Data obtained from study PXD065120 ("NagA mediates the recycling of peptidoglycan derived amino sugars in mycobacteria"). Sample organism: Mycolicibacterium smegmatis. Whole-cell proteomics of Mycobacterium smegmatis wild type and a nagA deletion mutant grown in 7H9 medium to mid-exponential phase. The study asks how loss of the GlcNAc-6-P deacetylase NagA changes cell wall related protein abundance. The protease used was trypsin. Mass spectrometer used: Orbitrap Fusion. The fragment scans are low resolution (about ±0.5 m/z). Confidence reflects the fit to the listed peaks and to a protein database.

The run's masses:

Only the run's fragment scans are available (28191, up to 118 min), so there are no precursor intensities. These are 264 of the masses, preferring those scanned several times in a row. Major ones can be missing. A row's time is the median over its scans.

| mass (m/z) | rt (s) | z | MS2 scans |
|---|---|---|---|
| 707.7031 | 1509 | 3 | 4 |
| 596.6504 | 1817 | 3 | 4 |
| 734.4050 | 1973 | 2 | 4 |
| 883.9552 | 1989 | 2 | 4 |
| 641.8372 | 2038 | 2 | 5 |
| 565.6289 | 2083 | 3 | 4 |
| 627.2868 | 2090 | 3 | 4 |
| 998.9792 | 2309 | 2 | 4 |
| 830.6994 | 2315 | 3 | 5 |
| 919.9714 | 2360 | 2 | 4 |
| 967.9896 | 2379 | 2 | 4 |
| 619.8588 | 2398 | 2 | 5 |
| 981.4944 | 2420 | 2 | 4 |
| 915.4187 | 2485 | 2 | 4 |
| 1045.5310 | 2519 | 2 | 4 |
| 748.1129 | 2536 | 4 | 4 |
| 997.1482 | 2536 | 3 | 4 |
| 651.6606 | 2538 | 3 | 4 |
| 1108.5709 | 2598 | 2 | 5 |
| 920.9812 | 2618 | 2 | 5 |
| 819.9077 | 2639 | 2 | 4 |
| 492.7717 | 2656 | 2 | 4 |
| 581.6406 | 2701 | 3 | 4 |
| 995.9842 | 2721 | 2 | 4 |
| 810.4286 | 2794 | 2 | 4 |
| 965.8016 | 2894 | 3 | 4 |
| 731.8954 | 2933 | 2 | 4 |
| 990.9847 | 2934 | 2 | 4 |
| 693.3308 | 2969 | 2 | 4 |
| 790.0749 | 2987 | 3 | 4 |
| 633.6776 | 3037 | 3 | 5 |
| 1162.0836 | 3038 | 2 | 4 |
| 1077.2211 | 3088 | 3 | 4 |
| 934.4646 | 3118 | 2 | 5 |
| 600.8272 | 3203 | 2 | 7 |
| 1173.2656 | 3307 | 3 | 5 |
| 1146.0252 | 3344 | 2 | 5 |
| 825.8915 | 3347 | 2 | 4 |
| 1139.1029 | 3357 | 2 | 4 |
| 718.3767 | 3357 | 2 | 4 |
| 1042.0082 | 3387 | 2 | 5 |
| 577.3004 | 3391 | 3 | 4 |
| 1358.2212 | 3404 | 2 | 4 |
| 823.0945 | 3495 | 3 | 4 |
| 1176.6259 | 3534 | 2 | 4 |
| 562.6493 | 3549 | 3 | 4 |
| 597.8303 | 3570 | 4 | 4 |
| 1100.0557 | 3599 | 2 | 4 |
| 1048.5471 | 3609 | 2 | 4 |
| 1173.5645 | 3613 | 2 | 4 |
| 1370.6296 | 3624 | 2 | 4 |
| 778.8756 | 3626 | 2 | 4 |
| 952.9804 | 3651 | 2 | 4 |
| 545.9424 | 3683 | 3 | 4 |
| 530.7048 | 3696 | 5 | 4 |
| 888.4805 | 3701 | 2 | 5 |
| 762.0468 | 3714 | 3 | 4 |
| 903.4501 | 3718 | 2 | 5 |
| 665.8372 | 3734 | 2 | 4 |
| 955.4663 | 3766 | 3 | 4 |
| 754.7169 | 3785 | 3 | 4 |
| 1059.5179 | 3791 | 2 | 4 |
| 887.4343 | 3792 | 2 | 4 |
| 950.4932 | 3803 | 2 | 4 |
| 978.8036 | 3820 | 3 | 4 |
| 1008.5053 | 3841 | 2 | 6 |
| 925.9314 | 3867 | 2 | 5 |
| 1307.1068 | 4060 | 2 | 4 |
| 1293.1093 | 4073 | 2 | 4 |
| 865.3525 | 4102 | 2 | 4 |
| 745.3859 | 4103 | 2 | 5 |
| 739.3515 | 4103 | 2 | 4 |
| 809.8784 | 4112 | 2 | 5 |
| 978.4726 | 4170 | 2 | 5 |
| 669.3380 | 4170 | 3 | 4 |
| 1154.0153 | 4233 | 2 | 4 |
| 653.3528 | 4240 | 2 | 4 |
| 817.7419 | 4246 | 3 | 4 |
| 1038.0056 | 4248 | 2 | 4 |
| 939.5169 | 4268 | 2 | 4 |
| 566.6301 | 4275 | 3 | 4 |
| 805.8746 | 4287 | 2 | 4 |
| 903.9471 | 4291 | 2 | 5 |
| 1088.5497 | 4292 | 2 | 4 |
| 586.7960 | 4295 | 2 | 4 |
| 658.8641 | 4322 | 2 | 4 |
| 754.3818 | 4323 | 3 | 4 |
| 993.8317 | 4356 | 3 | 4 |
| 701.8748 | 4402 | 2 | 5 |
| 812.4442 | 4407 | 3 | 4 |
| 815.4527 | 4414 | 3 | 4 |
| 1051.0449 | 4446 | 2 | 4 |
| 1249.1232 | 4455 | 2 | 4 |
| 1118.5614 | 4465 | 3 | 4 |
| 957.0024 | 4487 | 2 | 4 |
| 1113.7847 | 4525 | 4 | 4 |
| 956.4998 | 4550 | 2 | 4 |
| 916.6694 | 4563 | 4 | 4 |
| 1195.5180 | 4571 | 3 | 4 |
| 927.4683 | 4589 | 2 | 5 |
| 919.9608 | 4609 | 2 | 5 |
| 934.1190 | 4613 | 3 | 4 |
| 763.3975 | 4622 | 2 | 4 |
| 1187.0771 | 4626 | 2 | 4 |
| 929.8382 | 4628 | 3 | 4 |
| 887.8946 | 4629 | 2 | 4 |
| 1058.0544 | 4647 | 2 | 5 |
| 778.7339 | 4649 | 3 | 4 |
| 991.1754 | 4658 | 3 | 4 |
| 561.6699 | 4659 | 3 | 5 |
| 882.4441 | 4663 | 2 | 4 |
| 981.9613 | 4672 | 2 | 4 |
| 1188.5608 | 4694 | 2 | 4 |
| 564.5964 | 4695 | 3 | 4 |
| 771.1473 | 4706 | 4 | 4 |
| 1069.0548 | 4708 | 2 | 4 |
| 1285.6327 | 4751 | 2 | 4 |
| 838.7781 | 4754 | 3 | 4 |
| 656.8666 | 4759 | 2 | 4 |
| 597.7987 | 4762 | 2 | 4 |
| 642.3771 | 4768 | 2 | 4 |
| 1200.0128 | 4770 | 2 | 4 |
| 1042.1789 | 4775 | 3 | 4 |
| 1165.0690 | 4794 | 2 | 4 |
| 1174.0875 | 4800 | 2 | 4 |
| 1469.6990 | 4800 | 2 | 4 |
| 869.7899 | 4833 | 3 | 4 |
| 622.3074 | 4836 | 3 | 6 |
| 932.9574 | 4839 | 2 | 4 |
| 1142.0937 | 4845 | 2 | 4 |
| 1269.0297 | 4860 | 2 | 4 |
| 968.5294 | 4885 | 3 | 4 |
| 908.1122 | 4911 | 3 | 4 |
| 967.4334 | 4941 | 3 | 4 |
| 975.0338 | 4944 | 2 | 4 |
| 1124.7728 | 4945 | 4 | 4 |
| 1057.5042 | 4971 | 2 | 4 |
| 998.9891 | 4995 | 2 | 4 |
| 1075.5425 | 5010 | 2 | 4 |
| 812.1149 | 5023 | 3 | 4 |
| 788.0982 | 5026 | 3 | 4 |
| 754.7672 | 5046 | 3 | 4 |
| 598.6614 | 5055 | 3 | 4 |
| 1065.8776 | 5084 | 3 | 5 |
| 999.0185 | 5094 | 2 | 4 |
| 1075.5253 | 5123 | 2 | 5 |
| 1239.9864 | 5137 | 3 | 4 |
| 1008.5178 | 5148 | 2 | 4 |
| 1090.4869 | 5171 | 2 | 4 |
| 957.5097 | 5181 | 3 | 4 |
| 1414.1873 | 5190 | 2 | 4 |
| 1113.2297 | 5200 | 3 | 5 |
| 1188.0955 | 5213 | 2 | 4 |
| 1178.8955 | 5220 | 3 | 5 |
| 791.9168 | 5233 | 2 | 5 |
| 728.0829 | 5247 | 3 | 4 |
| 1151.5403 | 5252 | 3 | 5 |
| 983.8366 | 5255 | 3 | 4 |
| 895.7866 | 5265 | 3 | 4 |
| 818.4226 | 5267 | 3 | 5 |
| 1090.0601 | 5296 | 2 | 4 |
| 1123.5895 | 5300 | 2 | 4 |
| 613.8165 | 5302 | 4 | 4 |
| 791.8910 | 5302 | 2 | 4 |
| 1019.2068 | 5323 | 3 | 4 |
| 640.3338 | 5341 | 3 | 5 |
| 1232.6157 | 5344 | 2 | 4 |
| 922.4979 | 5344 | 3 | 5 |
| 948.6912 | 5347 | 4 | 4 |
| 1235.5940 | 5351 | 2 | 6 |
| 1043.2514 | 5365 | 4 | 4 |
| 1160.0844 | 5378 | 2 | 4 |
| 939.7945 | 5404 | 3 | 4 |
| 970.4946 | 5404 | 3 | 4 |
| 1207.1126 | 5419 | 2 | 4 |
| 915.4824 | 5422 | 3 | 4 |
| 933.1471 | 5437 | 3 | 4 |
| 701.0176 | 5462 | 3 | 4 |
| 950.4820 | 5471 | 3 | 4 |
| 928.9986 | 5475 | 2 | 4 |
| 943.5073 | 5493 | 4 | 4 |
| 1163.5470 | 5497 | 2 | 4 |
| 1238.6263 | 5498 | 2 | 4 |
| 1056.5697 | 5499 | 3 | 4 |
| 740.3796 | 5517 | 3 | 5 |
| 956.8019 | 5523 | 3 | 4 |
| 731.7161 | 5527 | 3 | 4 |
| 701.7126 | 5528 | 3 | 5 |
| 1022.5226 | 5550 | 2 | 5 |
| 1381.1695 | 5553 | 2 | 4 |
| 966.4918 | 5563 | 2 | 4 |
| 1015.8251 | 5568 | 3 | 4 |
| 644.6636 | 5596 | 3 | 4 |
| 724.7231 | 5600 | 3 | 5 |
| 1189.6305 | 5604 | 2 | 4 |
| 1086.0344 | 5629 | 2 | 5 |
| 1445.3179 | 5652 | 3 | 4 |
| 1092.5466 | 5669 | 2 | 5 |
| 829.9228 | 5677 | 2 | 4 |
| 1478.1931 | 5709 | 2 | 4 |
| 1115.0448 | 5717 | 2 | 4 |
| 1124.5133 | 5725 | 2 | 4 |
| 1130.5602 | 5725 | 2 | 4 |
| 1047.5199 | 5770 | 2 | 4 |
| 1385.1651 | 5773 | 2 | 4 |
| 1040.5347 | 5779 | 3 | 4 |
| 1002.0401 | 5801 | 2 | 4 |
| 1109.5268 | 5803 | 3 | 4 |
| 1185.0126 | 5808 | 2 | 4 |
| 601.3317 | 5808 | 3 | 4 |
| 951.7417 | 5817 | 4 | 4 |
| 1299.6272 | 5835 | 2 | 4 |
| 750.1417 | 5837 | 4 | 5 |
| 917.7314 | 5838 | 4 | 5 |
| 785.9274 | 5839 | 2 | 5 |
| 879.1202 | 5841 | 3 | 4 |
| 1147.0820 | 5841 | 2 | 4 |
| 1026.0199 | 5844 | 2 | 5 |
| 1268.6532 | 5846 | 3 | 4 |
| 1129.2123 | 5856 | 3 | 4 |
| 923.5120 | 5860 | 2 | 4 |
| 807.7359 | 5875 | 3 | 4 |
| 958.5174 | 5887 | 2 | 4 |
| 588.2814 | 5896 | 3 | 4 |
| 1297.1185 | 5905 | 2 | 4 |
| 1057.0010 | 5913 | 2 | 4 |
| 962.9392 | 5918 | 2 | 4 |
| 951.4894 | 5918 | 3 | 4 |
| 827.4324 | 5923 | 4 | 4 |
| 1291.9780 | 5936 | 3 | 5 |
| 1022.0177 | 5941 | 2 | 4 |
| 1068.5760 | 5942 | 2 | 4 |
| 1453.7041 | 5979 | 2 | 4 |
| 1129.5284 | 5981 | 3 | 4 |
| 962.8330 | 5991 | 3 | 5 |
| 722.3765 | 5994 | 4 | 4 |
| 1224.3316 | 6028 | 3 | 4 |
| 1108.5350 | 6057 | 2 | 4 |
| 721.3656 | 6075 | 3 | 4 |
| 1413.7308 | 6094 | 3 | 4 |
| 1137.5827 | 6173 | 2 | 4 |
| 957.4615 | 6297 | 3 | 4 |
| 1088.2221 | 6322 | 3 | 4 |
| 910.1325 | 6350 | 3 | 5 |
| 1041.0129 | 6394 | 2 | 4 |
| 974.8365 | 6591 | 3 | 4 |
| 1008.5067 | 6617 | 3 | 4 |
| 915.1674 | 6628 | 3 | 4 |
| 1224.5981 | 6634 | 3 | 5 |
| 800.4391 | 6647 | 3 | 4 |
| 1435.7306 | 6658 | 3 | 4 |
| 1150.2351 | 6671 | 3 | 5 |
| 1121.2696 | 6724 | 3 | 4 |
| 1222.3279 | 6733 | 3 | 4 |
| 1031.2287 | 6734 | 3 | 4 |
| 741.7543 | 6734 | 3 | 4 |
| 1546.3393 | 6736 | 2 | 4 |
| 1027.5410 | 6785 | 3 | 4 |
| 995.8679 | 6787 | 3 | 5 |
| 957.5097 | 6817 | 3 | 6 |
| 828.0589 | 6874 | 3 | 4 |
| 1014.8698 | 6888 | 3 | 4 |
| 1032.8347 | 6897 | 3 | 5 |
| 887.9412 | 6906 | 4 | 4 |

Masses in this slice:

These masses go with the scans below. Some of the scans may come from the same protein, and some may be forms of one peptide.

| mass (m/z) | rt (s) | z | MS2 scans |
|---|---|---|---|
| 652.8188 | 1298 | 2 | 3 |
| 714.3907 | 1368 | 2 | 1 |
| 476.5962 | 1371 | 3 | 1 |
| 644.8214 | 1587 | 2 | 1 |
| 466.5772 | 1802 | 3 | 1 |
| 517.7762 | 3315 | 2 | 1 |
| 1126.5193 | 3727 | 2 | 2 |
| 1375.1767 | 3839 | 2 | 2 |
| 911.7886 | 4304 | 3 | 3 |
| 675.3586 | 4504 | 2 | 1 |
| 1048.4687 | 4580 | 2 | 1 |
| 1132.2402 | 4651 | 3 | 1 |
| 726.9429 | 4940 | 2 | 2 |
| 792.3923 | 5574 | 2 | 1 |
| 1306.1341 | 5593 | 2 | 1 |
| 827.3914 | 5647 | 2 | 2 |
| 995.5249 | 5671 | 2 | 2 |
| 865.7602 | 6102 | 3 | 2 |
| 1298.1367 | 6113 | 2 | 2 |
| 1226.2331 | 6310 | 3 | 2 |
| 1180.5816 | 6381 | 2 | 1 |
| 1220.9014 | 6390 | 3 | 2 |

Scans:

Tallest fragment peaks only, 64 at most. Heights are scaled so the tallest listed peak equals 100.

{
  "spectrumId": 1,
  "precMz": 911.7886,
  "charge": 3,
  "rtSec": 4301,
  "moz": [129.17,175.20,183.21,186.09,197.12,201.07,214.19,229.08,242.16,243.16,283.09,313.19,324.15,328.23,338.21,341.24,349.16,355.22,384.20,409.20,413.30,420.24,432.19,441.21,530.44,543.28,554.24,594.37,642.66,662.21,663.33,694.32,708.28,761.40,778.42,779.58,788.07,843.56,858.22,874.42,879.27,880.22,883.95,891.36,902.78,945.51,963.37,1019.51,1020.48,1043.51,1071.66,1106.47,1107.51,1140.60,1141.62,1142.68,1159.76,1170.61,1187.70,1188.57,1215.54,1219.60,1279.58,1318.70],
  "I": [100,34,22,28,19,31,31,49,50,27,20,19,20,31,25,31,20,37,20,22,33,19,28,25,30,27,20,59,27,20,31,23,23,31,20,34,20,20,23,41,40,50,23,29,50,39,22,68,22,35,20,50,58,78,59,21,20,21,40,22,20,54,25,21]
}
Annotation: 349.16 is y3 +SDK | 175.20 is y3++ | 420.24 is y4 +A | 663.33 is y6 +NE | 778.42 is y7 +D | 891.36 is y8 +I | 1019.51 is y10 +GA | 1106.47 is y11 +S | 1219.60 is y12 +L | 1318.70 is y13 +V | 409.20 is b4 | 662.21 is b7 +PVG | 761.40 is b8 +V | 874.42 is b9 +I | 945.51 is b10 +A | 530.44 is b11++ +N | 1187.70 is b12 +Q | 594.37 is b12++ | 642.66 is b13++ +P | 708.28 is b14++ +M | 858.22 is b17++ +VLS | 129.17 is y1-H2O | 197.12 is b2-H2O | 1170.61 is b12-NH3 | 1020.48 is y10 M+1 | 1188.57 is b12 M+1
Sequence: VDGHPVGVIANQPMVLSGAIDNEASDK (high)
From: Propionyl-CoA carboxylase beta chain (MSMEG_6391, A0R616)

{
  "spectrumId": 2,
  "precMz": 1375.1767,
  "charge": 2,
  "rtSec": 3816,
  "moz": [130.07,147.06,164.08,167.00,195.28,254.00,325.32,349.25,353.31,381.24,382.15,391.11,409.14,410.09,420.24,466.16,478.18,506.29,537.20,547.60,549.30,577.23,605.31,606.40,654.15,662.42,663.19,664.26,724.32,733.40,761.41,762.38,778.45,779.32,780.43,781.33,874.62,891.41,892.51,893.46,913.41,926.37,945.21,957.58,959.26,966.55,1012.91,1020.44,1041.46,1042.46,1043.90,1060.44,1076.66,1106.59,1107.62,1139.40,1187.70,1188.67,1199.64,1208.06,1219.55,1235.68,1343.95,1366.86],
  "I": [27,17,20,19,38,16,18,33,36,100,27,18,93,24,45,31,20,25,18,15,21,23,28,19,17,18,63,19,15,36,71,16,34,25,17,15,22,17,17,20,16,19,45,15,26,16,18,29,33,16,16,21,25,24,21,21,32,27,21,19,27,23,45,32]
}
Against scan 1, the neutral mass is about 15.99 Da heavier. The peaks in common include that scan's b12, y3, y4, y6, y7, y8, y11 and y12.
Annotation: 147.06 is y1 +K | 349.25 is y3 +SD | 420.24 is y4 +A | 549.30 is y5 +E | 663.19 is y6 +N | 778.45 is y7 +D | 891.41 is y8 +I | 1106.59 is y11 +SGA | 1219.55 is y12 +L | 409.14 is b4 | 506.29 is b5 +P | 605.31 is b6 +V | 662.42 is b7 +G | 761.41 is b8 +V | 874.62 is b9 +I | 1187.70 is b12 +ANQ | 130.07 is y1-NH3 | 254.00 is b3-H2O | 391.11 is b4-H2O | 1041.46 is b11-H2O | 381.24 is a4 | 478.18 is a5 | 577.23 is a6 | 733.40 is y14++ or a8 | 410.09 is b4 M+1 | 664.26 is y6 M+1 | 762.38 is b8 M+1 | 1107.62 is y11 M+1 | 1188.67 is b12 M+1
Sequence: VDGHPVGVIANQPM(+15.99)VLSGAIDNEASDK (high)
From: Propionyl-CoA carboxylase beta chain (MSMEG_6391, A0R616)

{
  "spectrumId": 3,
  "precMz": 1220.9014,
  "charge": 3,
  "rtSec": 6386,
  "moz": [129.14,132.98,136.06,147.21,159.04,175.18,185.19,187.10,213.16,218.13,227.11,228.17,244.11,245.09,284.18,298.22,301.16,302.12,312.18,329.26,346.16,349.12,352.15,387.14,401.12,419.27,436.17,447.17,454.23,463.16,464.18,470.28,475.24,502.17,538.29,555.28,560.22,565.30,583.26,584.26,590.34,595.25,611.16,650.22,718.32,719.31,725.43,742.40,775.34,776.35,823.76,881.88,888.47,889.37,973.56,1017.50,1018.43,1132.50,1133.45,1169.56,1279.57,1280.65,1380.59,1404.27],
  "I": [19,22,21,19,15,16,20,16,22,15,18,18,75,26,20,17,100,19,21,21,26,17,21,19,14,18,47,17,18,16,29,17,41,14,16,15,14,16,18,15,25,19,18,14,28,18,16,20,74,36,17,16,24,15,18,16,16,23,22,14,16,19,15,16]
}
Annotation: 147.21 is y1 +K | 218.13 is y2 +A | 346.16 is y3 +Q | 475.24 is y4 +E | 590.34 is y5 +D | 718.32 is y7 +GA | 775.34 is y8 +G | 888.47 is y9 +L | 1017.50 is y10 +E | 1132.50 is y11 +D | 1279.57 is y12 +F | 1380.59 is y13 +T | 244.11 is b2 +DQ | 301.16 is b3 +G | 464.18 is b4 +Y | 595.25 is b5 +M | 129.14 is y1-H2O | 227.11 is b2-NH3 | 447.17 is b4-NH3 | 436.17 is a4 | 742.40 is b6 or y21+++ | 136.06 is imm Y | 776.35 is y8 M+1 | 889.37 is y9 M+1
Sequence: DQGYMFITGPDVIKDVTGEDVTFDELGGADEQAK (high)
From: Propionyl-CoA carboxylase beta chain (MSMEG_6391, A0R616)

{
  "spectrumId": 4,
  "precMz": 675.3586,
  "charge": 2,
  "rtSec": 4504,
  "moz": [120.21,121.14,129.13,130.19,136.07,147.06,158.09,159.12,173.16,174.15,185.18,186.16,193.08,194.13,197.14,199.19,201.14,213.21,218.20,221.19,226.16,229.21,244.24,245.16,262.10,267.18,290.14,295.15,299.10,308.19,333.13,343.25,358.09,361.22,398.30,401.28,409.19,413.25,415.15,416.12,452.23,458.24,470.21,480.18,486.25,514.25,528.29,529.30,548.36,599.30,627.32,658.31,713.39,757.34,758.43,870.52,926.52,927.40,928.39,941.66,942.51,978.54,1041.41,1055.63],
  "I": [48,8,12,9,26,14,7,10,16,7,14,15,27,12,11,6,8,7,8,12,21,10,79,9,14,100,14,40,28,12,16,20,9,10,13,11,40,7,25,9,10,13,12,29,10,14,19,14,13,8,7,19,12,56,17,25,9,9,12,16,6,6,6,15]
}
Annotation: 147.06 is y1 +K | 244.24 is y2 +P | 343.25 is y3 +V | 458.24 is y4 +D | 529.30 is y5 +A | 658.31 is y6 +E | 757.34 is y7 +V | 870.52 is y8 +I | 941.66 is y9 +A | 1055.63 is y10 +N | 528.29 is y10++ | 295.15 is b2 +FF | 409.19 is b3 +N | 480.18 is b4 +A | 129.13 is y1-H2O | 226.16 is y2-H2O | 267.18 is a2 | 452.23 is a4 | 758.43 is y7 M+1 | 942.51 is y9 M+1
Sequence: FFNAIVEADVPK (high)
From: Propionyl-CoA carboxylase beta chain (MSMEG_6391, A0R616)

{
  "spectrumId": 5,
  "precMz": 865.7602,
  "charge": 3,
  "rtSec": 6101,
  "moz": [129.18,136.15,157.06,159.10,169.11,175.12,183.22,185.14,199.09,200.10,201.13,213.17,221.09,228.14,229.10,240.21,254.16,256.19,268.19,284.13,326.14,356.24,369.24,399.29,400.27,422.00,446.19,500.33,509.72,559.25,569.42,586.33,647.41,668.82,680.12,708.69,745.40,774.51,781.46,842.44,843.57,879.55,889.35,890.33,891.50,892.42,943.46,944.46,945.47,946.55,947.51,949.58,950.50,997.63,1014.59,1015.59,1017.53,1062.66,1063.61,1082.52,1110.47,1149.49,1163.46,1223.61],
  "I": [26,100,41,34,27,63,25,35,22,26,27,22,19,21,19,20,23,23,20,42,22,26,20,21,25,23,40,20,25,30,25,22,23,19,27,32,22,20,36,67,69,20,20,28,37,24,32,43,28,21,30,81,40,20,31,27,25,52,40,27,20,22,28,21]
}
Annotation: 175.12 is y1 +R | 446.19 is y4 +AAE | 559.25 is y5 +I | 745.40 is y6 +W | 842.44 is y7 +P | 422.00 is y7++ | 943.46 is y8 +T | 1014.59 is y9 +A | 1163.46 is y20++ | 500.33 is b4 | 647.41 is b5 +F | 889.35 is b7 +IE | 1223.61 is b10 +GYN | 668.82 is b11++ +L | 157.06 is y1-H2O | 136.15 is imm Y | 159.10 is imm W
Sequence: IRDDFIEGYNLNMATPWIAAER (high)
From: Propionyl-CoA carboxylase beta chain (MSMEG_6391, A0R616)

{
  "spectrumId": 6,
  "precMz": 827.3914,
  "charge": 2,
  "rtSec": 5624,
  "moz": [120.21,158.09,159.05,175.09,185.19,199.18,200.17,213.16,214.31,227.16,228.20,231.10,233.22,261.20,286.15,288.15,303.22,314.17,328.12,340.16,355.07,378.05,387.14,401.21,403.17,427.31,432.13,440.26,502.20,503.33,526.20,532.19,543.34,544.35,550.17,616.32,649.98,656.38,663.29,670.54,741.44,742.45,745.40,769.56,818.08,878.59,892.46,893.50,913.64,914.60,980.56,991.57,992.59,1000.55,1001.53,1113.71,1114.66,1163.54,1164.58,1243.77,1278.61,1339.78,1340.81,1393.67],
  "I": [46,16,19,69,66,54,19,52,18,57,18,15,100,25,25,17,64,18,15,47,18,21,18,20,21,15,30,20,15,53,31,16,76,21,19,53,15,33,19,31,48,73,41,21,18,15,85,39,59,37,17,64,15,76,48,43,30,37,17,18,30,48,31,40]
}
Annotation: 175.09 is y1 +R | 303.22 is y2 +Q | 432.13 is y3 +E | 503.33 is y4 +A | 616.32 is y5 +I | 745.40 is y6 +E | 892.46 is y7 +F | 991.57 is y8 +V | 1163.54 is y10 +GD | 1278.61 is y11 +D | 1393.67 is y12 +D | 261.20 is b2 +IF | 663.29 is b6 | 158.09 is y1-NH3 | 286.15 is y2-NH3 | 233.22 is a2 | 120.21 is imm F | 893.50 is y7 M+1 | 992.59 is y8 M+1 | 1164.58 is y10 M+1
Sequence: IFDDGDVFEIAEQR (high)
From: Propionyl-CoA carboxylase beta chain (MSMEG_6391, A0R616)

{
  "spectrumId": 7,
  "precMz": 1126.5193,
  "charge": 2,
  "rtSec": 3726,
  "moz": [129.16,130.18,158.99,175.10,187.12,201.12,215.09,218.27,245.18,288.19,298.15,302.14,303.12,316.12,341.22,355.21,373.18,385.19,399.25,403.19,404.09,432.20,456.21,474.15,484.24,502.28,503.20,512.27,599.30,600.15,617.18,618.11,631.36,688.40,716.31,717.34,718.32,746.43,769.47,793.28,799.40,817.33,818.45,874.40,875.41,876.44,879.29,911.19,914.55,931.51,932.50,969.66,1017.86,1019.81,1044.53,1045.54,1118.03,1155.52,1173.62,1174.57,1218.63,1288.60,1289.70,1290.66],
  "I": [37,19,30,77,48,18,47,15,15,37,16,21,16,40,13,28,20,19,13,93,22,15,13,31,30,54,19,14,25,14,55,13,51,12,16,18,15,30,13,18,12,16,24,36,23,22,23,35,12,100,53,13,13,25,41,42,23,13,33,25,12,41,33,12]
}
Annotation: 175.10 is y1 +R | 502.28 is y4 +QAK | 631.36 is y5 +E | 746.43 is y6 +D | 874.40 is y8 +GA | 931.51 is y9 +G | 1044.53 is y10 +L | 1173.62 is y11 +E | 1288.60 is y12 +D | 818.45 is y15++ +VTF | 215.09 is b2 +DV | 316.12 is b3 +T | 373.18 is b4 +G | 617.18 is b6 +ED | 716.31 is b7 +V | 298.15 is b3-H2O | 355.21 is b4-H2O | 599.30 is b6-H2O | 187.12 is a2 | 288.19 is a3 | 688.40 is a7 | 484.24 is b5-H2O or y4-H2O | 799.40 is y7-H2O or b8-H2O | 817.33 is b8 or y7 | 503.20 is y4 M+1 | 618.11 is b6 M+1 | 875.41 is y8 M+1 | 932.50 is y9 M+1 | 1174.57 is y11 M+1 | 1289.70 is y12 M+1
Sequence: DVTGEDVTFDELGGADEQAKR (high)
From: Propionyl-CoA carboxylase beta chain (MSMEG_6391, A0R616)

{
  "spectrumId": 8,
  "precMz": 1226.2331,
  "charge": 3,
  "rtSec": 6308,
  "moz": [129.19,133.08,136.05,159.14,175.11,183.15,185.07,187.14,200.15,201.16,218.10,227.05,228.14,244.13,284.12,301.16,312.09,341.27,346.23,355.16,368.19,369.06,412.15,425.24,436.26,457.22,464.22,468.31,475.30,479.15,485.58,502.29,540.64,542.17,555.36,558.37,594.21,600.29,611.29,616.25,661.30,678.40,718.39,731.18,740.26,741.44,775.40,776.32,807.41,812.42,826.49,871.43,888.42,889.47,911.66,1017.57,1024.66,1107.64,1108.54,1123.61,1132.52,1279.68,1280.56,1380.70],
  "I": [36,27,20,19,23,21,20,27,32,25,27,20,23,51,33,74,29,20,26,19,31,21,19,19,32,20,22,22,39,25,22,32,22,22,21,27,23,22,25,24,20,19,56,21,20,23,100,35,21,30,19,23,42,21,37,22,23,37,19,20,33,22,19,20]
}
Compared with scan 3, the neutral mass is about 16.00 Da heavier. Shared peaks include scan 3's y4, y7, y8, y9, y10, y11, y12 and y13. Shifted by that mass: that scan's b5 to 611.29.
Annotation: 218.10 is y2 +AK | 346.23 is y3 +Q | 475.30 is y4 +E | 661.30 is y6 +AD | 718.39 is y7 +G | 775.40 is y8 +G | 888.42 is y9 +L | 1017.57 is y10 +E | 1132.52 is y11 +D | 1279.68 is y12 +F | 1380.70 is y13 +T | 244.13 is b2 +DQ | 301.16 is b3 +G | 464.22 is b4 +Y | 611.29 is b5 +M(+15.99) | 871.43 is b7 +FI | 129.19 is y1-H2O | 200.15 is y2-H2O | 457.22 is y4-H2O | 227.05 is b2-NH3 | 284.12 is b3-NH3 | 594.21 is b5-NH3 | 436.26 is a4 or b7++ | 740.26 is b6-H2O or y14++ | 136.05 is imm Y | 776.32 is y8 M+1 | 889.47 is y9 M+1 | 1280.56 is y12 M+1
Sequence: DQGYM(+15.99)FITGPDVIKDVTGEDVTFDELGGADEQAK (high)
From: Propionyl-CoA carboxylase beta chain (MSMEG_6391, A0R616)

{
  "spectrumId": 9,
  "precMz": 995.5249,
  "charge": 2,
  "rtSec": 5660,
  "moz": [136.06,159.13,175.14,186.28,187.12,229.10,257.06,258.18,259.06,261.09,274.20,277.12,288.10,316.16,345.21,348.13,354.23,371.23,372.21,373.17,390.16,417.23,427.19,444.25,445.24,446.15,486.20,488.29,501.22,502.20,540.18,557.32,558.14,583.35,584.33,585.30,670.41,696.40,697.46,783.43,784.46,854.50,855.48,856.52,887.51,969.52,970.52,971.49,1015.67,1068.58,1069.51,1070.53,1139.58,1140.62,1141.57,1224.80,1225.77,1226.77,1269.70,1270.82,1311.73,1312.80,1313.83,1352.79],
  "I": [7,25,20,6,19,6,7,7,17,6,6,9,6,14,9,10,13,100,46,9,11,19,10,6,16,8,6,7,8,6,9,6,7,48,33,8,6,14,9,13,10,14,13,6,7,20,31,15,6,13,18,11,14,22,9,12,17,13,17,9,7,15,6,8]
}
Annotation: 175.14 is y1 +R | 274.20 is y2 +V | 345.21 is y3 +A | 444.25 is y4 +V | 557.32 is y5 +L | 670.41 is y6 +L | 1224.80 is y11 | 1311.73 is y12 +S | 417.23 is b5 | 257.06 is y2-NH3 | 427.19 is y4-NH3 | 261.09 is a3 | 488.29 is a6 | 136.06 is imm Y
Sequence: C(+57.02)AGGAVYSPIQTDLLVAVR (fairly high)
From: Propionyl-CoA carboxylase beta chain (MSMEG_6391, A0R616)

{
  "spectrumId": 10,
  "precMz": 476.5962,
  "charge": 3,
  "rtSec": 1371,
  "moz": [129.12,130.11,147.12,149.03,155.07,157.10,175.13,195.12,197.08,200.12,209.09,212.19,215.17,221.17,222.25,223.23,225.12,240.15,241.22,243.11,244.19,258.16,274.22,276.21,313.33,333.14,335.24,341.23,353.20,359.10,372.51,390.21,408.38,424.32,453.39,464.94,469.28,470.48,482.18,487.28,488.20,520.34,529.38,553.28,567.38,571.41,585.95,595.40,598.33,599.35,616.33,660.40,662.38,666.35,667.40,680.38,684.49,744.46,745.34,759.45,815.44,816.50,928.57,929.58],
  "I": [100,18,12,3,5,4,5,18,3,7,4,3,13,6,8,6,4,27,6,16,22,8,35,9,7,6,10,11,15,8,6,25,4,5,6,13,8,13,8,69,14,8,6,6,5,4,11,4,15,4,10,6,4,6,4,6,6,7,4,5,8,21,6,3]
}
Annotation: 147.12 is y1 +K | 276.21 is y2 +E | 333.14 is y3 +G | 390.21 is y4 +G | 487.28 is y5 +P | 244.19 is y5++ | 616.33 is y6 +E | 744.46 is y7 +K | 815.44 is y8 +A | 408.38 is y8++ | 928.57 is y9 +L | 464.94 is y9++ | 529.38 is y10++ +E | 585.95 is y11++ +L | 684.49 is b6 | 129.12 is y1-H2O | 469.28 is y5-H2O | 598.33 is y6-H2O | 240.15 is b2-H2O | 353.20 is b3-H2O | 482.18 is b4-H2O | 595.40 is b5-H2O | 666.35 is b6-H2O | 488.20 is y5 M+1 | 599.35 is y6-H2O M+1 | 745.34 is y7 M+1 | 929.58 is y9 M+1
Sequence: EKLELAKEPGGEK (high)
From: Propionyl-CoA carboxylase beta chain (MSMEG_6391, A0R616)

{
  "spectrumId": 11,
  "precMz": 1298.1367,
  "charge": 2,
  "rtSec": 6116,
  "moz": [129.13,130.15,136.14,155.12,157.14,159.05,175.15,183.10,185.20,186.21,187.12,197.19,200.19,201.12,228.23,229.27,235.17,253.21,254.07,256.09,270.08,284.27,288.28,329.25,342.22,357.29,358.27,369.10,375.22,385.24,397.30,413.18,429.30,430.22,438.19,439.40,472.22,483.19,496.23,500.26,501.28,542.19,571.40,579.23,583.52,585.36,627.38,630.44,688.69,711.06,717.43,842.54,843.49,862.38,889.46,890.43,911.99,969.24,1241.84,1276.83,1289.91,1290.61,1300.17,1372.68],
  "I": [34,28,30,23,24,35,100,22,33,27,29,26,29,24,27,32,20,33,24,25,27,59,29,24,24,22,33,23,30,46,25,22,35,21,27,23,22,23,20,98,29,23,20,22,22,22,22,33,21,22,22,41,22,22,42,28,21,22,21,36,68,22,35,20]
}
Same neutral mass as scan 5, in a different charge state and at about the same time. Shared peaks include scan 5's b4, b7, y1 and y7.
Annotation: 175.15 is y1 +R | 375.22 is y3 +AE | 842.54 is y7 | 630.44 is y11++ | 1372.68 is y12 +L | 1241.84 is y21++ | 270.08 is b2 +IR | 385.24 is b3 +D | 500.26 is b4 +D | 889.46 is b7 +FIE | 157.14 is y1-H2O | 253.21 is b2-NH3 | 483.19 is b4-NH3 | 357.29 is a3 | 472.22 is a4 | 136.14 is imm Y | 159.05 is imm W | 501.28 is b4 M+1 | 843.49 is y7 M+1 | 890.43 is b7 M+1
Sequence: IRDDFIEGYNLNMATPWIAAER (fairly high)
From: Propionyl-CoA carboxylase beta chain (MSMEG_6391, A0R616)

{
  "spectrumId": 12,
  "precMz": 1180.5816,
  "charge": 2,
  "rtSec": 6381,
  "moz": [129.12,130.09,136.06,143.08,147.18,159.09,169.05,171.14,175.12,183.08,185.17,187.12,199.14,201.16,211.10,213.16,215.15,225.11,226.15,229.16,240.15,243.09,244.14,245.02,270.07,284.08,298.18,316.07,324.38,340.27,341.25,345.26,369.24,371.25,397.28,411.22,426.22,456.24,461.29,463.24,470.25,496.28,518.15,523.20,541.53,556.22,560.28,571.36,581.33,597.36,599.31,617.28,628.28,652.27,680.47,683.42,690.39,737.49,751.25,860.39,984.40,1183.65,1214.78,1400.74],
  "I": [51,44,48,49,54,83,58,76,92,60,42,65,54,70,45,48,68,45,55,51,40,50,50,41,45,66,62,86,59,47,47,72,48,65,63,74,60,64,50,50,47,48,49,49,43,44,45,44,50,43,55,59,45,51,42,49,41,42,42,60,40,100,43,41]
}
Annotation: 175.12 is y1 +R | 461.29 is y5 | 690.39 is y7 +ND | 860.39 is y9 +GI | 1183.65 is y12 +PII | 1400.74 is y14 +GC(+57.02) | 560.28 is b4 | 159.09 is imm W
Sequence: LMEWVAMVGC(+57.02)PIIGINDSAGAR (fairly high)
From: Propionyl-CoA carboxylase beta chain (MSMEG_6391, A0R616)

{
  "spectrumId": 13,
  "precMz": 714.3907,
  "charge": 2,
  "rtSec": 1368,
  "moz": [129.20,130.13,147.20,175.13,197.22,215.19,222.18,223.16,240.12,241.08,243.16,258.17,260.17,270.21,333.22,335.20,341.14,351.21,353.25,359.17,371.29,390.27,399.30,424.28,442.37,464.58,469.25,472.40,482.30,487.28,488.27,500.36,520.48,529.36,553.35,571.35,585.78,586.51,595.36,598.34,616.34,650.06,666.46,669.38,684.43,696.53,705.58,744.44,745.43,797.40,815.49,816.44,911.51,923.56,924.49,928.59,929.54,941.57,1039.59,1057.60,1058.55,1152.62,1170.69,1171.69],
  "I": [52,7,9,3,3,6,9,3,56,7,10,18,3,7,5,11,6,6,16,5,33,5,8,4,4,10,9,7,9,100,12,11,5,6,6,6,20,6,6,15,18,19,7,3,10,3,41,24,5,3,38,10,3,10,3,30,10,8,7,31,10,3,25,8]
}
Same neutral mass as scan 10, at another charge and at about the same time. Shared peaks include scan 10's y4, y5, y6, y7, y8, y9, y10++ and y11++.
Annotation: 147.20 is y1 +K | 333.22 is y3 +GE | 390.27 is y4 +G | 487.28 is y5 +P | 616.34 is y6 +E | 744.44 is y7 +K | 815.49 is y8 +A | 928.59 is y9 +L | 1057.60 is y10 +E | 529.36 is y10++ | 1170.69 is y11 +L | 585.78 is y11++ | 650.06 is y12++ +K | 258.17 is b2 +EK | 371.29 is b3 +L | 500.36 is b4 +E | 684.43 is b6 +LA | 941.57 is b8 +KE | 129.20 is y1-H2O | 469.25 is y5-H2O | 598.34 is y6-H2O | 797.40 is y8-H2O | 399.30 is y8-H2O++ | 911.51 is y9-NH3 | 1039.59 is y10-H2O | 240.12 is b2-H2O | 353.25 is b3-H2O | 482.30 is b4-H2O | 595.36 is b5-H2O | 666.46 is b6-H2O | 923.56 is b8-H2O | 472.40 is a4 | 705.58 is parent-H2O++ | 488.27 is y5 M+1 | 745.43 is y7 M+1 | 816.44 is y8 M+1 | 929.54 is y9 M+1 | 1058.55 is y10 M+1 | 1171.69 is y11 M+1
Sequence: EKLELAKEPGGEK (high)
From: Propionyl-CoA carboxylase beta chain (MSMEG_6391, A0R616)

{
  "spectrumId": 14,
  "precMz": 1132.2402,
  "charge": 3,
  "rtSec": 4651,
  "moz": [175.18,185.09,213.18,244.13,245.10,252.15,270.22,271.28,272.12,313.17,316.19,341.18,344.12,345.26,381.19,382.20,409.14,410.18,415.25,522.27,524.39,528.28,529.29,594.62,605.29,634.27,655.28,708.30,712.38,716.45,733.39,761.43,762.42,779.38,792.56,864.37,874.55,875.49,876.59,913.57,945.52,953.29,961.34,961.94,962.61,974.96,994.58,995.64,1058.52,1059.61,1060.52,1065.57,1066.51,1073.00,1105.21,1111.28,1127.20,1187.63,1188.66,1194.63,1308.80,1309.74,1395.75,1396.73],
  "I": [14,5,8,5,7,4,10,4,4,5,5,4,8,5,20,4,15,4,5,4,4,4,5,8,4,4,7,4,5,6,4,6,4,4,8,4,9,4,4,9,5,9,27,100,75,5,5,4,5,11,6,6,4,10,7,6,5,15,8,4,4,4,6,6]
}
Compared with scan 2, this peptide measures about 645.36 Da heavier. Shared peaks include scan 2's b4, b6, b8, b9 and b12. Moved by the same mass: scan 2's y1 to 792.56 (y7 here), y3 to 994.58 (y9 here), y4 to 1065.57 (y10 here), y5 to 1194.63 (y11 here).
Annotation: 175.18 is y1 +R | 522.27 is y4 +SFI | 792.56 is y7 +KAA | 994.58 is y9 +SD | 1065.57 is y10 +A | 1194.63 is y11 +E | 712.38 is y13++ +DN | 1395.75 is y27++ | 409.14 is b4 | 605.29 is b6 +PV | 761.43 is b8 +GV | 874.55 is b9 +I | 945.52 is b10 +A | 1059.61 is b11 +N | 1187.63 is b12 +Q | 594.62 is b12++ | 716.45 is b14++ +PM(+15.99) | 270.22 is y2-H2O | 244.13 is a3 | 733.39 is a8 | 381.19 is b8++ or a4 | 410.18 is b4 M+1 | 875.49 is b9 M+1 | 1060.52 is b11 M+1 | 1066.51 is y10 M+1 | 1188.66 is b12 M+1
Sequence: VDGHPVGVIANQPM(+15.99)VLSGAIDNEASDKAASFIR (high)
From: Propionyl-CoA carboxylase beta chain (MSMEG_6391, A0R616)

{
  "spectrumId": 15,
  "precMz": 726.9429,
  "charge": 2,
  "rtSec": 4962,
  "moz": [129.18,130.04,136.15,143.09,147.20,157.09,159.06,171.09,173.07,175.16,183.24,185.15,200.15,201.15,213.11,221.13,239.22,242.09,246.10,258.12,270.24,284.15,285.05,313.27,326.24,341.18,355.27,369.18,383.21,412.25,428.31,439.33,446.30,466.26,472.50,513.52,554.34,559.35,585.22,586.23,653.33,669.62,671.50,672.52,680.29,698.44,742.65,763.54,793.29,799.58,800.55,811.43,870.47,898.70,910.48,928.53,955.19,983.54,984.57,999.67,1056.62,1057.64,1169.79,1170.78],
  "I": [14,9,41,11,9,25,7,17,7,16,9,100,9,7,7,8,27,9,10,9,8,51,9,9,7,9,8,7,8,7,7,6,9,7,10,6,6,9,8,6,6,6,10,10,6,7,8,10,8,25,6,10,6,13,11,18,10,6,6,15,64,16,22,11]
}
Annotation: 147.20 is y1 +K | 246.10 is y2 +V | 472.50 is y4 +LL | 671.50 is y6 +AQ | 742.65 is y7 +A | 799.58 is y8 +G | 928.53 is y9 +E | 999.67 is y10 +A | 1056.62 is y11 +G | 1169.79 is y12 +I | 185.15 is b2 +IA | 284.15 is b3 +V | 129.18 is y1-H2O | 341.18 is y3-H2O | 653.33 is y6-H2O | 910.48 is y9-H2O | 157.09 is a2 | 369.18 is a4 | 800.55 is y8 M+1 | 1057.64 is y11 M+1 | 1170.78 is y12 M+1
Sequence: IAVIGAEGAAQLLVK (high)
From: Propionyl-CoA carboxylase beta chain (MSMEG_6391, A0R616)

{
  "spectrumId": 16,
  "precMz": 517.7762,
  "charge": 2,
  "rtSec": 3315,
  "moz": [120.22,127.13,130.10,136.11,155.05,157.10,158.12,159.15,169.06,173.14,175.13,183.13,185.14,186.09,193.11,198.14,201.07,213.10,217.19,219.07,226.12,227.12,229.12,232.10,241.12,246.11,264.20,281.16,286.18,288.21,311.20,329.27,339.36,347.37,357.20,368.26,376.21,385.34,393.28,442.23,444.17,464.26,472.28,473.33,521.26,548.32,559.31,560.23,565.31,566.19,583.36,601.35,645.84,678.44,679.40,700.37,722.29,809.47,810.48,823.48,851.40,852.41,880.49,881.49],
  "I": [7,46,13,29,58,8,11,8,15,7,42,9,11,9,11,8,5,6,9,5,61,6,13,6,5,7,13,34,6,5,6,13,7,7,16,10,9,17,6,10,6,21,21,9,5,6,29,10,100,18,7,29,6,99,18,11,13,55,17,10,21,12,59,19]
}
Annotation: 175.13 is y1 +R | 246.11 is y2 +A | 393.28 is y3 +F | 464.26 is y4 +A | 565.31 is y5 +T | 678.44 is y6 +I | 809.47 is y7 +M | 880.49 is y8 +A | 155.05 is b2 +GP | 226.12 is b3 +A | 357.20 is b4 +M | 157.10 is y1-H2O | 158.12 is y1-NH3 | 229.12 is y2-NH3 | 376.21 is y3-NH3 | 548.32 is y5-NH3 | 127.13 is a2 | 198.14 is a3 | 329.27 is a4 | 442.23 is a5 | 120.22 is imm F | 566.19 is y5 M+1 | 679.40 is y6 M+1 | 810.48 is y7 M+1 | 881.49 is y8 M+1
Sequence: GPAMITAFAR (high)
From: Propionyl-CoA carboxylase beta chain (MSMEG_6391, A0R616)

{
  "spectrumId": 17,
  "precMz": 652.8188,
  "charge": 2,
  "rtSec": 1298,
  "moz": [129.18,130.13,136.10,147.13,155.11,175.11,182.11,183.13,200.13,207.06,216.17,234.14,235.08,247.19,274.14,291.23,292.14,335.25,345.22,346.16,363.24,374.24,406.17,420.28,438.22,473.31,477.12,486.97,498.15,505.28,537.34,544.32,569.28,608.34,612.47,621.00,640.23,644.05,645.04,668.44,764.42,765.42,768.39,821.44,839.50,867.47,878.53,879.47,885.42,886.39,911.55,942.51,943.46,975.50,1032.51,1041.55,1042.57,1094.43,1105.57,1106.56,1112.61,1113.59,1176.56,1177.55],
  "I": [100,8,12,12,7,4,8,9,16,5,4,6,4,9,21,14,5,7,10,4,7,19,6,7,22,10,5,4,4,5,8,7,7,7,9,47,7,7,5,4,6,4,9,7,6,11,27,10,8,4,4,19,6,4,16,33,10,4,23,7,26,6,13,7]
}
Annotation: 147.13 is y1 +K | 234.14 is y2 +S | 291.23 is y3 +G | 438.22 is y4 +M(+15.99) | 537.34 is y5 +V | 608.34 is y6 +A | 885.42 is y9 +GGY | 942.51 is y10 +G | 1105.57 is y11 +Y | 1176.56 is y12 +A | 200.13 is b2 +KA | 363.24 is b3 +Y | 420.28 is b4 +G | 768.39 is b8 | 867.47 is b9 +V | 129.18 is y1-H2O | 216.17 is y2-H2O | 274.14 is y3-NH3 | 182.11 is b2-H2O | 183.13 is b2-NH3 | 345.22 is b3-H2O | 335.25 is a3 | 839.50 is a9 | 136.10 is imm Y | 886.39 is y9 M+1 | 943.46 is y10 M+1 | 1106.56 is y11 M+1 | 1177.55 is y12 M+1
Sequence: KAYGGGYAVM(+15.99)GSK (high)
From: Propionyl-CoA carboxylase beta chain (MSMEG_6391, A0R616)

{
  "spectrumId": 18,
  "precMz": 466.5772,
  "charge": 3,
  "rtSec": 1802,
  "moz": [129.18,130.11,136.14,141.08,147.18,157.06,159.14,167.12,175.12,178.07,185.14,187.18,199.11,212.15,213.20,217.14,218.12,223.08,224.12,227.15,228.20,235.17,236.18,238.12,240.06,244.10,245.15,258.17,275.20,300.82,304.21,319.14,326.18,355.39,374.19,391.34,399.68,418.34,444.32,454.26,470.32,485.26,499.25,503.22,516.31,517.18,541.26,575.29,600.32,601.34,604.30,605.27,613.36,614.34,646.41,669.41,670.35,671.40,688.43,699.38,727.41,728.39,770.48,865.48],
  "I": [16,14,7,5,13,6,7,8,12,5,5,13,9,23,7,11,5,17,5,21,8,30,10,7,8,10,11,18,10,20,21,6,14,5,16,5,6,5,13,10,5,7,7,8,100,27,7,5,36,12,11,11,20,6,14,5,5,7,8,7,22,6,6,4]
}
Annotation: 147.18 is y1 +K | 275.20 is y2 +Q | 374.19 is y3 +V | 503.22 is y4 +E | 600.32 is y5 +P | 300.82 is y5++ | 671.40 is y6 +A | 304.21 is b2 +RF | 516.31 is b4 +PD | 613.36 is b5 +P | 727.41 is b6 +N | 399.68 is b7++ +A | 258.17 is y2-NH3 | 485.26 is y4-H2O | 865.48 is y8-NH3 | 129.18 is a1 or y1-H2O | 517.18 is b4 M+1 | 601.34 is y5 M+1 | 614.34 is b5 M+1 | 728.39 is b6 M+1
Sequence: RFPDPNAPEVQK (high)
From: Propionyl-CoA carboxylase beta chain (MSMEG_6391, A0R616)

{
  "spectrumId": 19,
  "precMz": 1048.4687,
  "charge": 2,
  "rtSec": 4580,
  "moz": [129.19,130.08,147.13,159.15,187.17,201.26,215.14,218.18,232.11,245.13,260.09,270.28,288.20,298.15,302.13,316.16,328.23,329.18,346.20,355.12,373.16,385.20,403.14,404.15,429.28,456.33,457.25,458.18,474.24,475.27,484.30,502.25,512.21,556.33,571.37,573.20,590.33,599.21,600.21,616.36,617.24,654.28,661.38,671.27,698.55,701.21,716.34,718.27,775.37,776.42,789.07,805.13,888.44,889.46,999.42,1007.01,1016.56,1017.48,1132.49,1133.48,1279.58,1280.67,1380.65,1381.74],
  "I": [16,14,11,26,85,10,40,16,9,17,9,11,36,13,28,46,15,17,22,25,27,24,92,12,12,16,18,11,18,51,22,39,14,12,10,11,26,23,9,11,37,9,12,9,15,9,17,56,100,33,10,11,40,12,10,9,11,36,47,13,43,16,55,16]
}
Against scan 7, the neutral mass is about 156.10 Da lighter. Shared peaks include that scan's b2, b3, b4, b6 and b7. Shifted by that mass: that scan's y4 to 346.20 (y3 here), y5 to 475.27 (y4 here), y6 to 590.33 (y5 here), y8 to 718.27 (y7 here), y9 to 775.37 (y8 here).
Annotation: 147.13 is y1 +K | 218.18 is y2 +A | 346.20 is y3 +Q | 475.27 is y4 +E | 590.33 is y5 +D | 661.38 is y6 +A | 718.27 is y7 +G | 775.37 is y8 +G | 888.44 is y9 +L | 1017.48 is y10 +E | 1132.49 is y11 +D | 1279.58 is y12 +F | 1380.65 is y13 +T | 215.14 is b2 +DV | 316.16 is b3 +T | 373.16 is b4 +G | 502.25 is b5 +E | 617.24 is b6 +D | 716.34 is b7 +V | 129.19 is y1-H2O | 328.23 is y3-H2O | 329.18 is y3-NH3 | 457.25 is y4-H2O | 573.20 is y5-NH3 | 298.15 is b3-H2O | 355.12 is b4-H2O | 484.30 is b5-H2O | 599.21 is b6-H2O | 187.17 is a2 | 288.20 is a3 | 474.24 is a5 | 600.21 is b6-H2O M+1 | 776.42 is y8 M+1 | 889.46 is y9 M+1 | 1133.48 is y11 M+1 | 1280.67 is y12 M+1 | 1381.74 is y13 M+1
Sequence: DVTGEDVTFDELGGADEQAK (high)
From: Propionyl-CoA carboxylase beta chain (MSMEG_6391, A0R616)

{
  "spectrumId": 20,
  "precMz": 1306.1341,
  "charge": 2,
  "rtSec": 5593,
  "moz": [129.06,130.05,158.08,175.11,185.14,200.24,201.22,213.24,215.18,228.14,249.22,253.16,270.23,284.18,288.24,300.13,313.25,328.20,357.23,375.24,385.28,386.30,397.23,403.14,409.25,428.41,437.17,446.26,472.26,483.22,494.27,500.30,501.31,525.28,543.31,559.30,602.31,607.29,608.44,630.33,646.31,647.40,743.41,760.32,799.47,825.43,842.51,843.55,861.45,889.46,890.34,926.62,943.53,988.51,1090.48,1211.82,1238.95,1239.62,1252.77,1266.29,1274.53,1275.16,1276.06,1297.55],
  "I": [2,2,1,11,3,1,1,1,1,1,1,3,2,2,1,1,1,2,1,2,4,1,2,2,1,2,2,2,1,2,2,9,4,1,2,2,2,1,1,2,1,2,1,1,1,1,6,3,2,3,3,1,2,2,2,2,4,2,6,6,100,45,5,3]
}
Relative to scan 11, the neutral mass is about 15.99 Da heavier. The peaks in common include scan 11's b2, b3, b4, b7, y1 and y7.
Annotation: 175.11 is y1 +R | 446.26 is y4 +AAE | 842.51 is y7 +PWI | 270.23 is b2 +IR | 385.28 is b3 +D | 500.30 is b4 +D | 889.46 is b7 +FIE | 253.16 is b2-NH3 | 483.22 is b4-NH3 | 861.45 is a7 | 501.31 is b4 M+1 | 843.55 is y7 M+1
Sequence: IRDDFIEGYNLNM(+15.99)ATPWIAAER (high)
From: Propionyl-CoA carboxylase beta chain (MSMEG_6391, A0R616)

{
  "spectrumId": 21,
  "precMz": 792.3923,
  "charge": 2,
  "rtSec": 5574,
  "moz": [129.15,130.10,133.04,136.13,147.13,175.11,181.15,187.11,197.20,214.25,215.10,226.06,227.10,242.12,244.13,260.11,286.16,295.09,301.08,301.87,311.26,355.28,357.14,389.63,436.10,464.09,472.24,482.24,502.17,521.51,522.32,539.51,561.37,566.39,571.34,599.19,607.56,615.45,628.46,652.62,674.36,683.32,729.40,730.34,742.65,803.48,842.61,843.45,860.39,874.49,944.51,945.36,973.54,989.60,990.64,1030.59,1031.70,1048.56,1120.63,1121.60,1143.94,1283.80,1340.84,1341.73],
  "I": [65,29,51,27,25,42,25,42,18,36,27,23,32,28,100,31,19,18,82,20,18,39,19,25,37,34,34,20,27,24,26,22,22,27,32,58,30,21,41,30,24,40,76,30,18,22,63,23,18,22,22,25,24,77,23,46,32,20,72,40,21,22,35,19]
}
Compared with scan 3, this peptide measures about 2076.91 Da lighter. Shared peaks include that scan's b2, b3, b4 and y1.
Annotation: 147.13 is y1 +K | 260.11 is y2 +I | 571.34 is y5 +PDV | 628.46 is y6 +G | 729.40 is y7 +T | 842.61 is y8 +I | 989.60 is y9 +F | 1120.63 is y10 +M | 1283.80 is y11 +Y | 1340.84 is y12 +G | 244.13 is b2 +DQ | 301.08 is b3 +G | 464.09 is b4 +Y | 129.15 is y1-H2O | 242.12 is y2-H2O | 226.06 is b2-H2O | 227.10 is b2-NH3 | 136.13 is imm Y | 730.34 is y7 M+1 | 843.45 is y8 M+1 | 990.64 is y9 M+1 | 1121.60 is y10 M+1 | 1341.73 is y12 M+1
Sequence: DQGYMFITGPDVIK (high)
From: Propionyl-CoA carboxylase beta chain (MSMEG_6391, A0R616)

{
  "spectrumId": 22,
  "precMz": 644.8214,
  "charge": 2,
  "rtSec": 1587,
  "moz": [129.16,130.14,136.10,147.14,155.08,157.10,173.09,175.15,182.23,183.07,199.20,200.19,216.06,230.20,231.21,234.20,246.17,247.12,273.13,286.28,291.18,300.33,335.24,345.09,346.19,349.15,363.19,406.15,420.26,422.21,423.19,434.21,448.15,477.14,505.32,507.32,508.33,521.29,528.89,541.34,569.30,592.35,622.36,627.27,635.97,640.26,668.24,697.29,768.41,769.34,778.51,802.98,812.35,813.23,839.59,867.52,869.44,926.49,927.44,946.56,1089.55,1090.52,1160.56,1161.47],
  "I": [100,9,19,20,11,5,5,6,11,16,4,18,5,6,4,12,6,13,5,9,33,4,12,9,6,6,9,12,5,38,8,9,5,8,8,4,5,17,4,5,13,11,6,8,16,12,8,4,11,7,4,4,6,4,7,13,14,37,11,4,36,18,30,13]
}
Compared with scan 17, the neutral mass is about 15.99 Da lighter. Recurring here: that scan's b2, b3, b4, b8, b9, y1, y2 and y3. Shifted by that mass: scan 17's y4 to 422.21, y5 to 521.29, y6 to 592.35, y9 to 869.44, y10 to 926.49.
Annotation: 147.14 is y1 +K | 234.20 is y2 +S | 291.18 is y3 +G | 422.21 is y4 +M | 521.29 is y5 +V | 592.35 is y6 +A | 812.35 is y8 +GY | 869.44 is y9 +G | 926.49 is y10 +G | 1089.55 is y11 +Y | 1160.56 is y12 +A | 200.19 is b2 +KA | 363.19 is b3 +Y | 420.26 is b4 +G | 477.14 is b5 +G | 697.29 is b7 +GY | 768.41 is b8 +A | 867.52 is b9 +V | 434.21 is b9++ | 129.16 is y1-H2O | 273.13 is y3-H2O | 182.23 is b2-H2O | 183.07 is b2-NH3 | 345.09 is b3-H2O | 335.24 is a3 | 635.97 is parent-H2O++ | 136.10 is imm Y | 423.19 is y4 M+1 | 769.34 is b8 M+1 | 813.23 is y8 M+1 | 927.44 is y10 M+1 | 1090.52 is y11 M+1 | 1161.47 is y12 M+1
Sequence: KAYGGGYAVMGSK (high)
From: Propionyl-CoA carboxylase beta chain (MSMEG_6391, A0R616)

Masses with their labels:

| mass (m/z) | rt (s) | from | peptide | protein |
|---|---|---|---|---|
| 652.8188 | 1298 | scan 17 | KAYGGGYAVM(+15.99)GSK | Propionyl-CoA carboxylase beta chain (A0R616) |
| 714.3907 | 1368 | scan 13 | EKLELAKEPGGEK | Propionyl-CoA carboxylase beta chain (A0R616) |
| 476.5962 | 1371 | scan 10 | EKLELAKEPGGEK | Propionyl-CoA carboxylase beta chain (A0R616) |
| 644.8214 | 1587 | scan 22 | KAYGGGYAVMGSK | Propionyl-CoA carboxylase beta chain (A0R616) |
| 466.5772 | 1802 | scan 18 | RFPDPNAPEVQK | Propionyl-CoA carboxylase beta chain (A0R616) |
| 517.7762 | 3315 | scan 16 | GPAMITAFAR | Propionyl-CoA carboxylase beta chain (A0R616) |
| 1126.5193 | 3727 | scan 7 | DVTGEDVTFDELGGADEQAKR | Propionyl-CoA carboxylase beta chain (A0R616) |
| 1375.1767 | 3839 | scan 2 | VDGHPVGVIANQPM(+15.99)VLSGAIDNEASDK | Propionyl-CoA carboxylase beta chain (A0R616) |
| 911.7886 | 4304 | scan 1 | VDGHPVGVIANQPMVLSGAIDNEASDK | Propionyl-CoA carboxylase beta chain (A0R616) |
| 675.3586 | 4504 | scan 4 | FFNAIVEADVPK | Propionyl-CoA carboxylase beta chain (A0R616) |
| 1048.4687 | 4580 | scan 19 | DVTGEDVTFDELGGADEQAK | Propionyl-CoA carboxylase beta chain (A0R616) |
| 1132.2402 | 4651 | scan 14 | VDGHPVGVIANQPM(+15.99)VLSGAIDNEASDKAASFIR | Propionyl-CoA carboxylase beta chain (A0R616) |
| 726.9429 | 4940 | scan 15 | IAVIGAEGAAQLLVK | Propionyl-CoA carboxylase beta chain (A0R616) |
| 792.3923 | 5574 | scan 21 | DQGYMFITGPDVIK | Propionyl-CoA carboxylase beta chain (A0R616) |
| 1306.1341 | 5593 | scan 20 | IRDDFIEGYNLNM(+15.99)ATPWIAAER | Propionyl-CoA carboxylase beta chain (A0R616) |
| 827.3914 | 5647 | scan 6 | IFDDGDVFEIAEQR | Propionyl-CoA carboxylase beta chain (A0R616) |
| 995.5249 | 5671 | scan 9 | C(+57.02)AGGAVYSPIQTDLLVAVR | Propionyl-CoA carboxylase beta chain (A0R616) |
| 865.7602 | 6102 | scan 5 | IRDDFIEGYNLNMATPWIAAER | Propionyl-CoA carboxylase beta chain (A0R616) |
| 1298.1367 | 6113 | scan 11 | IRDDFIEGYNLNMATPWIAAER | Propionyl-CoA carboxylase beta chain (A0R616) |
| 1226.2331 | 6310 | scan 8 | DQGYM(+15.99)FITGPDVIKDVTGEDVTFDELGGADEQAK | Propionyl-CoA carboxylase beta chain (A0R616) |
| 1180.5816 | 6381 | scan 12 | LMEWVAMVGC(+57.02)PIIGINDSAGAR | Propionyl-CoA carboxylase beta chain (A0R616) |
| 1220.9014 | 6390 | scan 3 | DQGYMFITGPDVIKDVTGEDVTFDELGGADEQAK | Propionyl-CoA carboxylase beta chain (A0R616) |

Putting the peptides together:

- Scans 1, 2, 3, 4, 5, 6, 7, 8, 9, 10, 11, 12, 13, 14, 15, 16, 17, 18, 19, 20, 21 and 22: 16 peptides of Propionyl-CoA carboxylase beta chain (MSMEG_6391, A0R616). These scans cover residues 15-27, 111-132, 167-220, 291-347, 383-394, 401-413 and 428-476 of its 517 residues.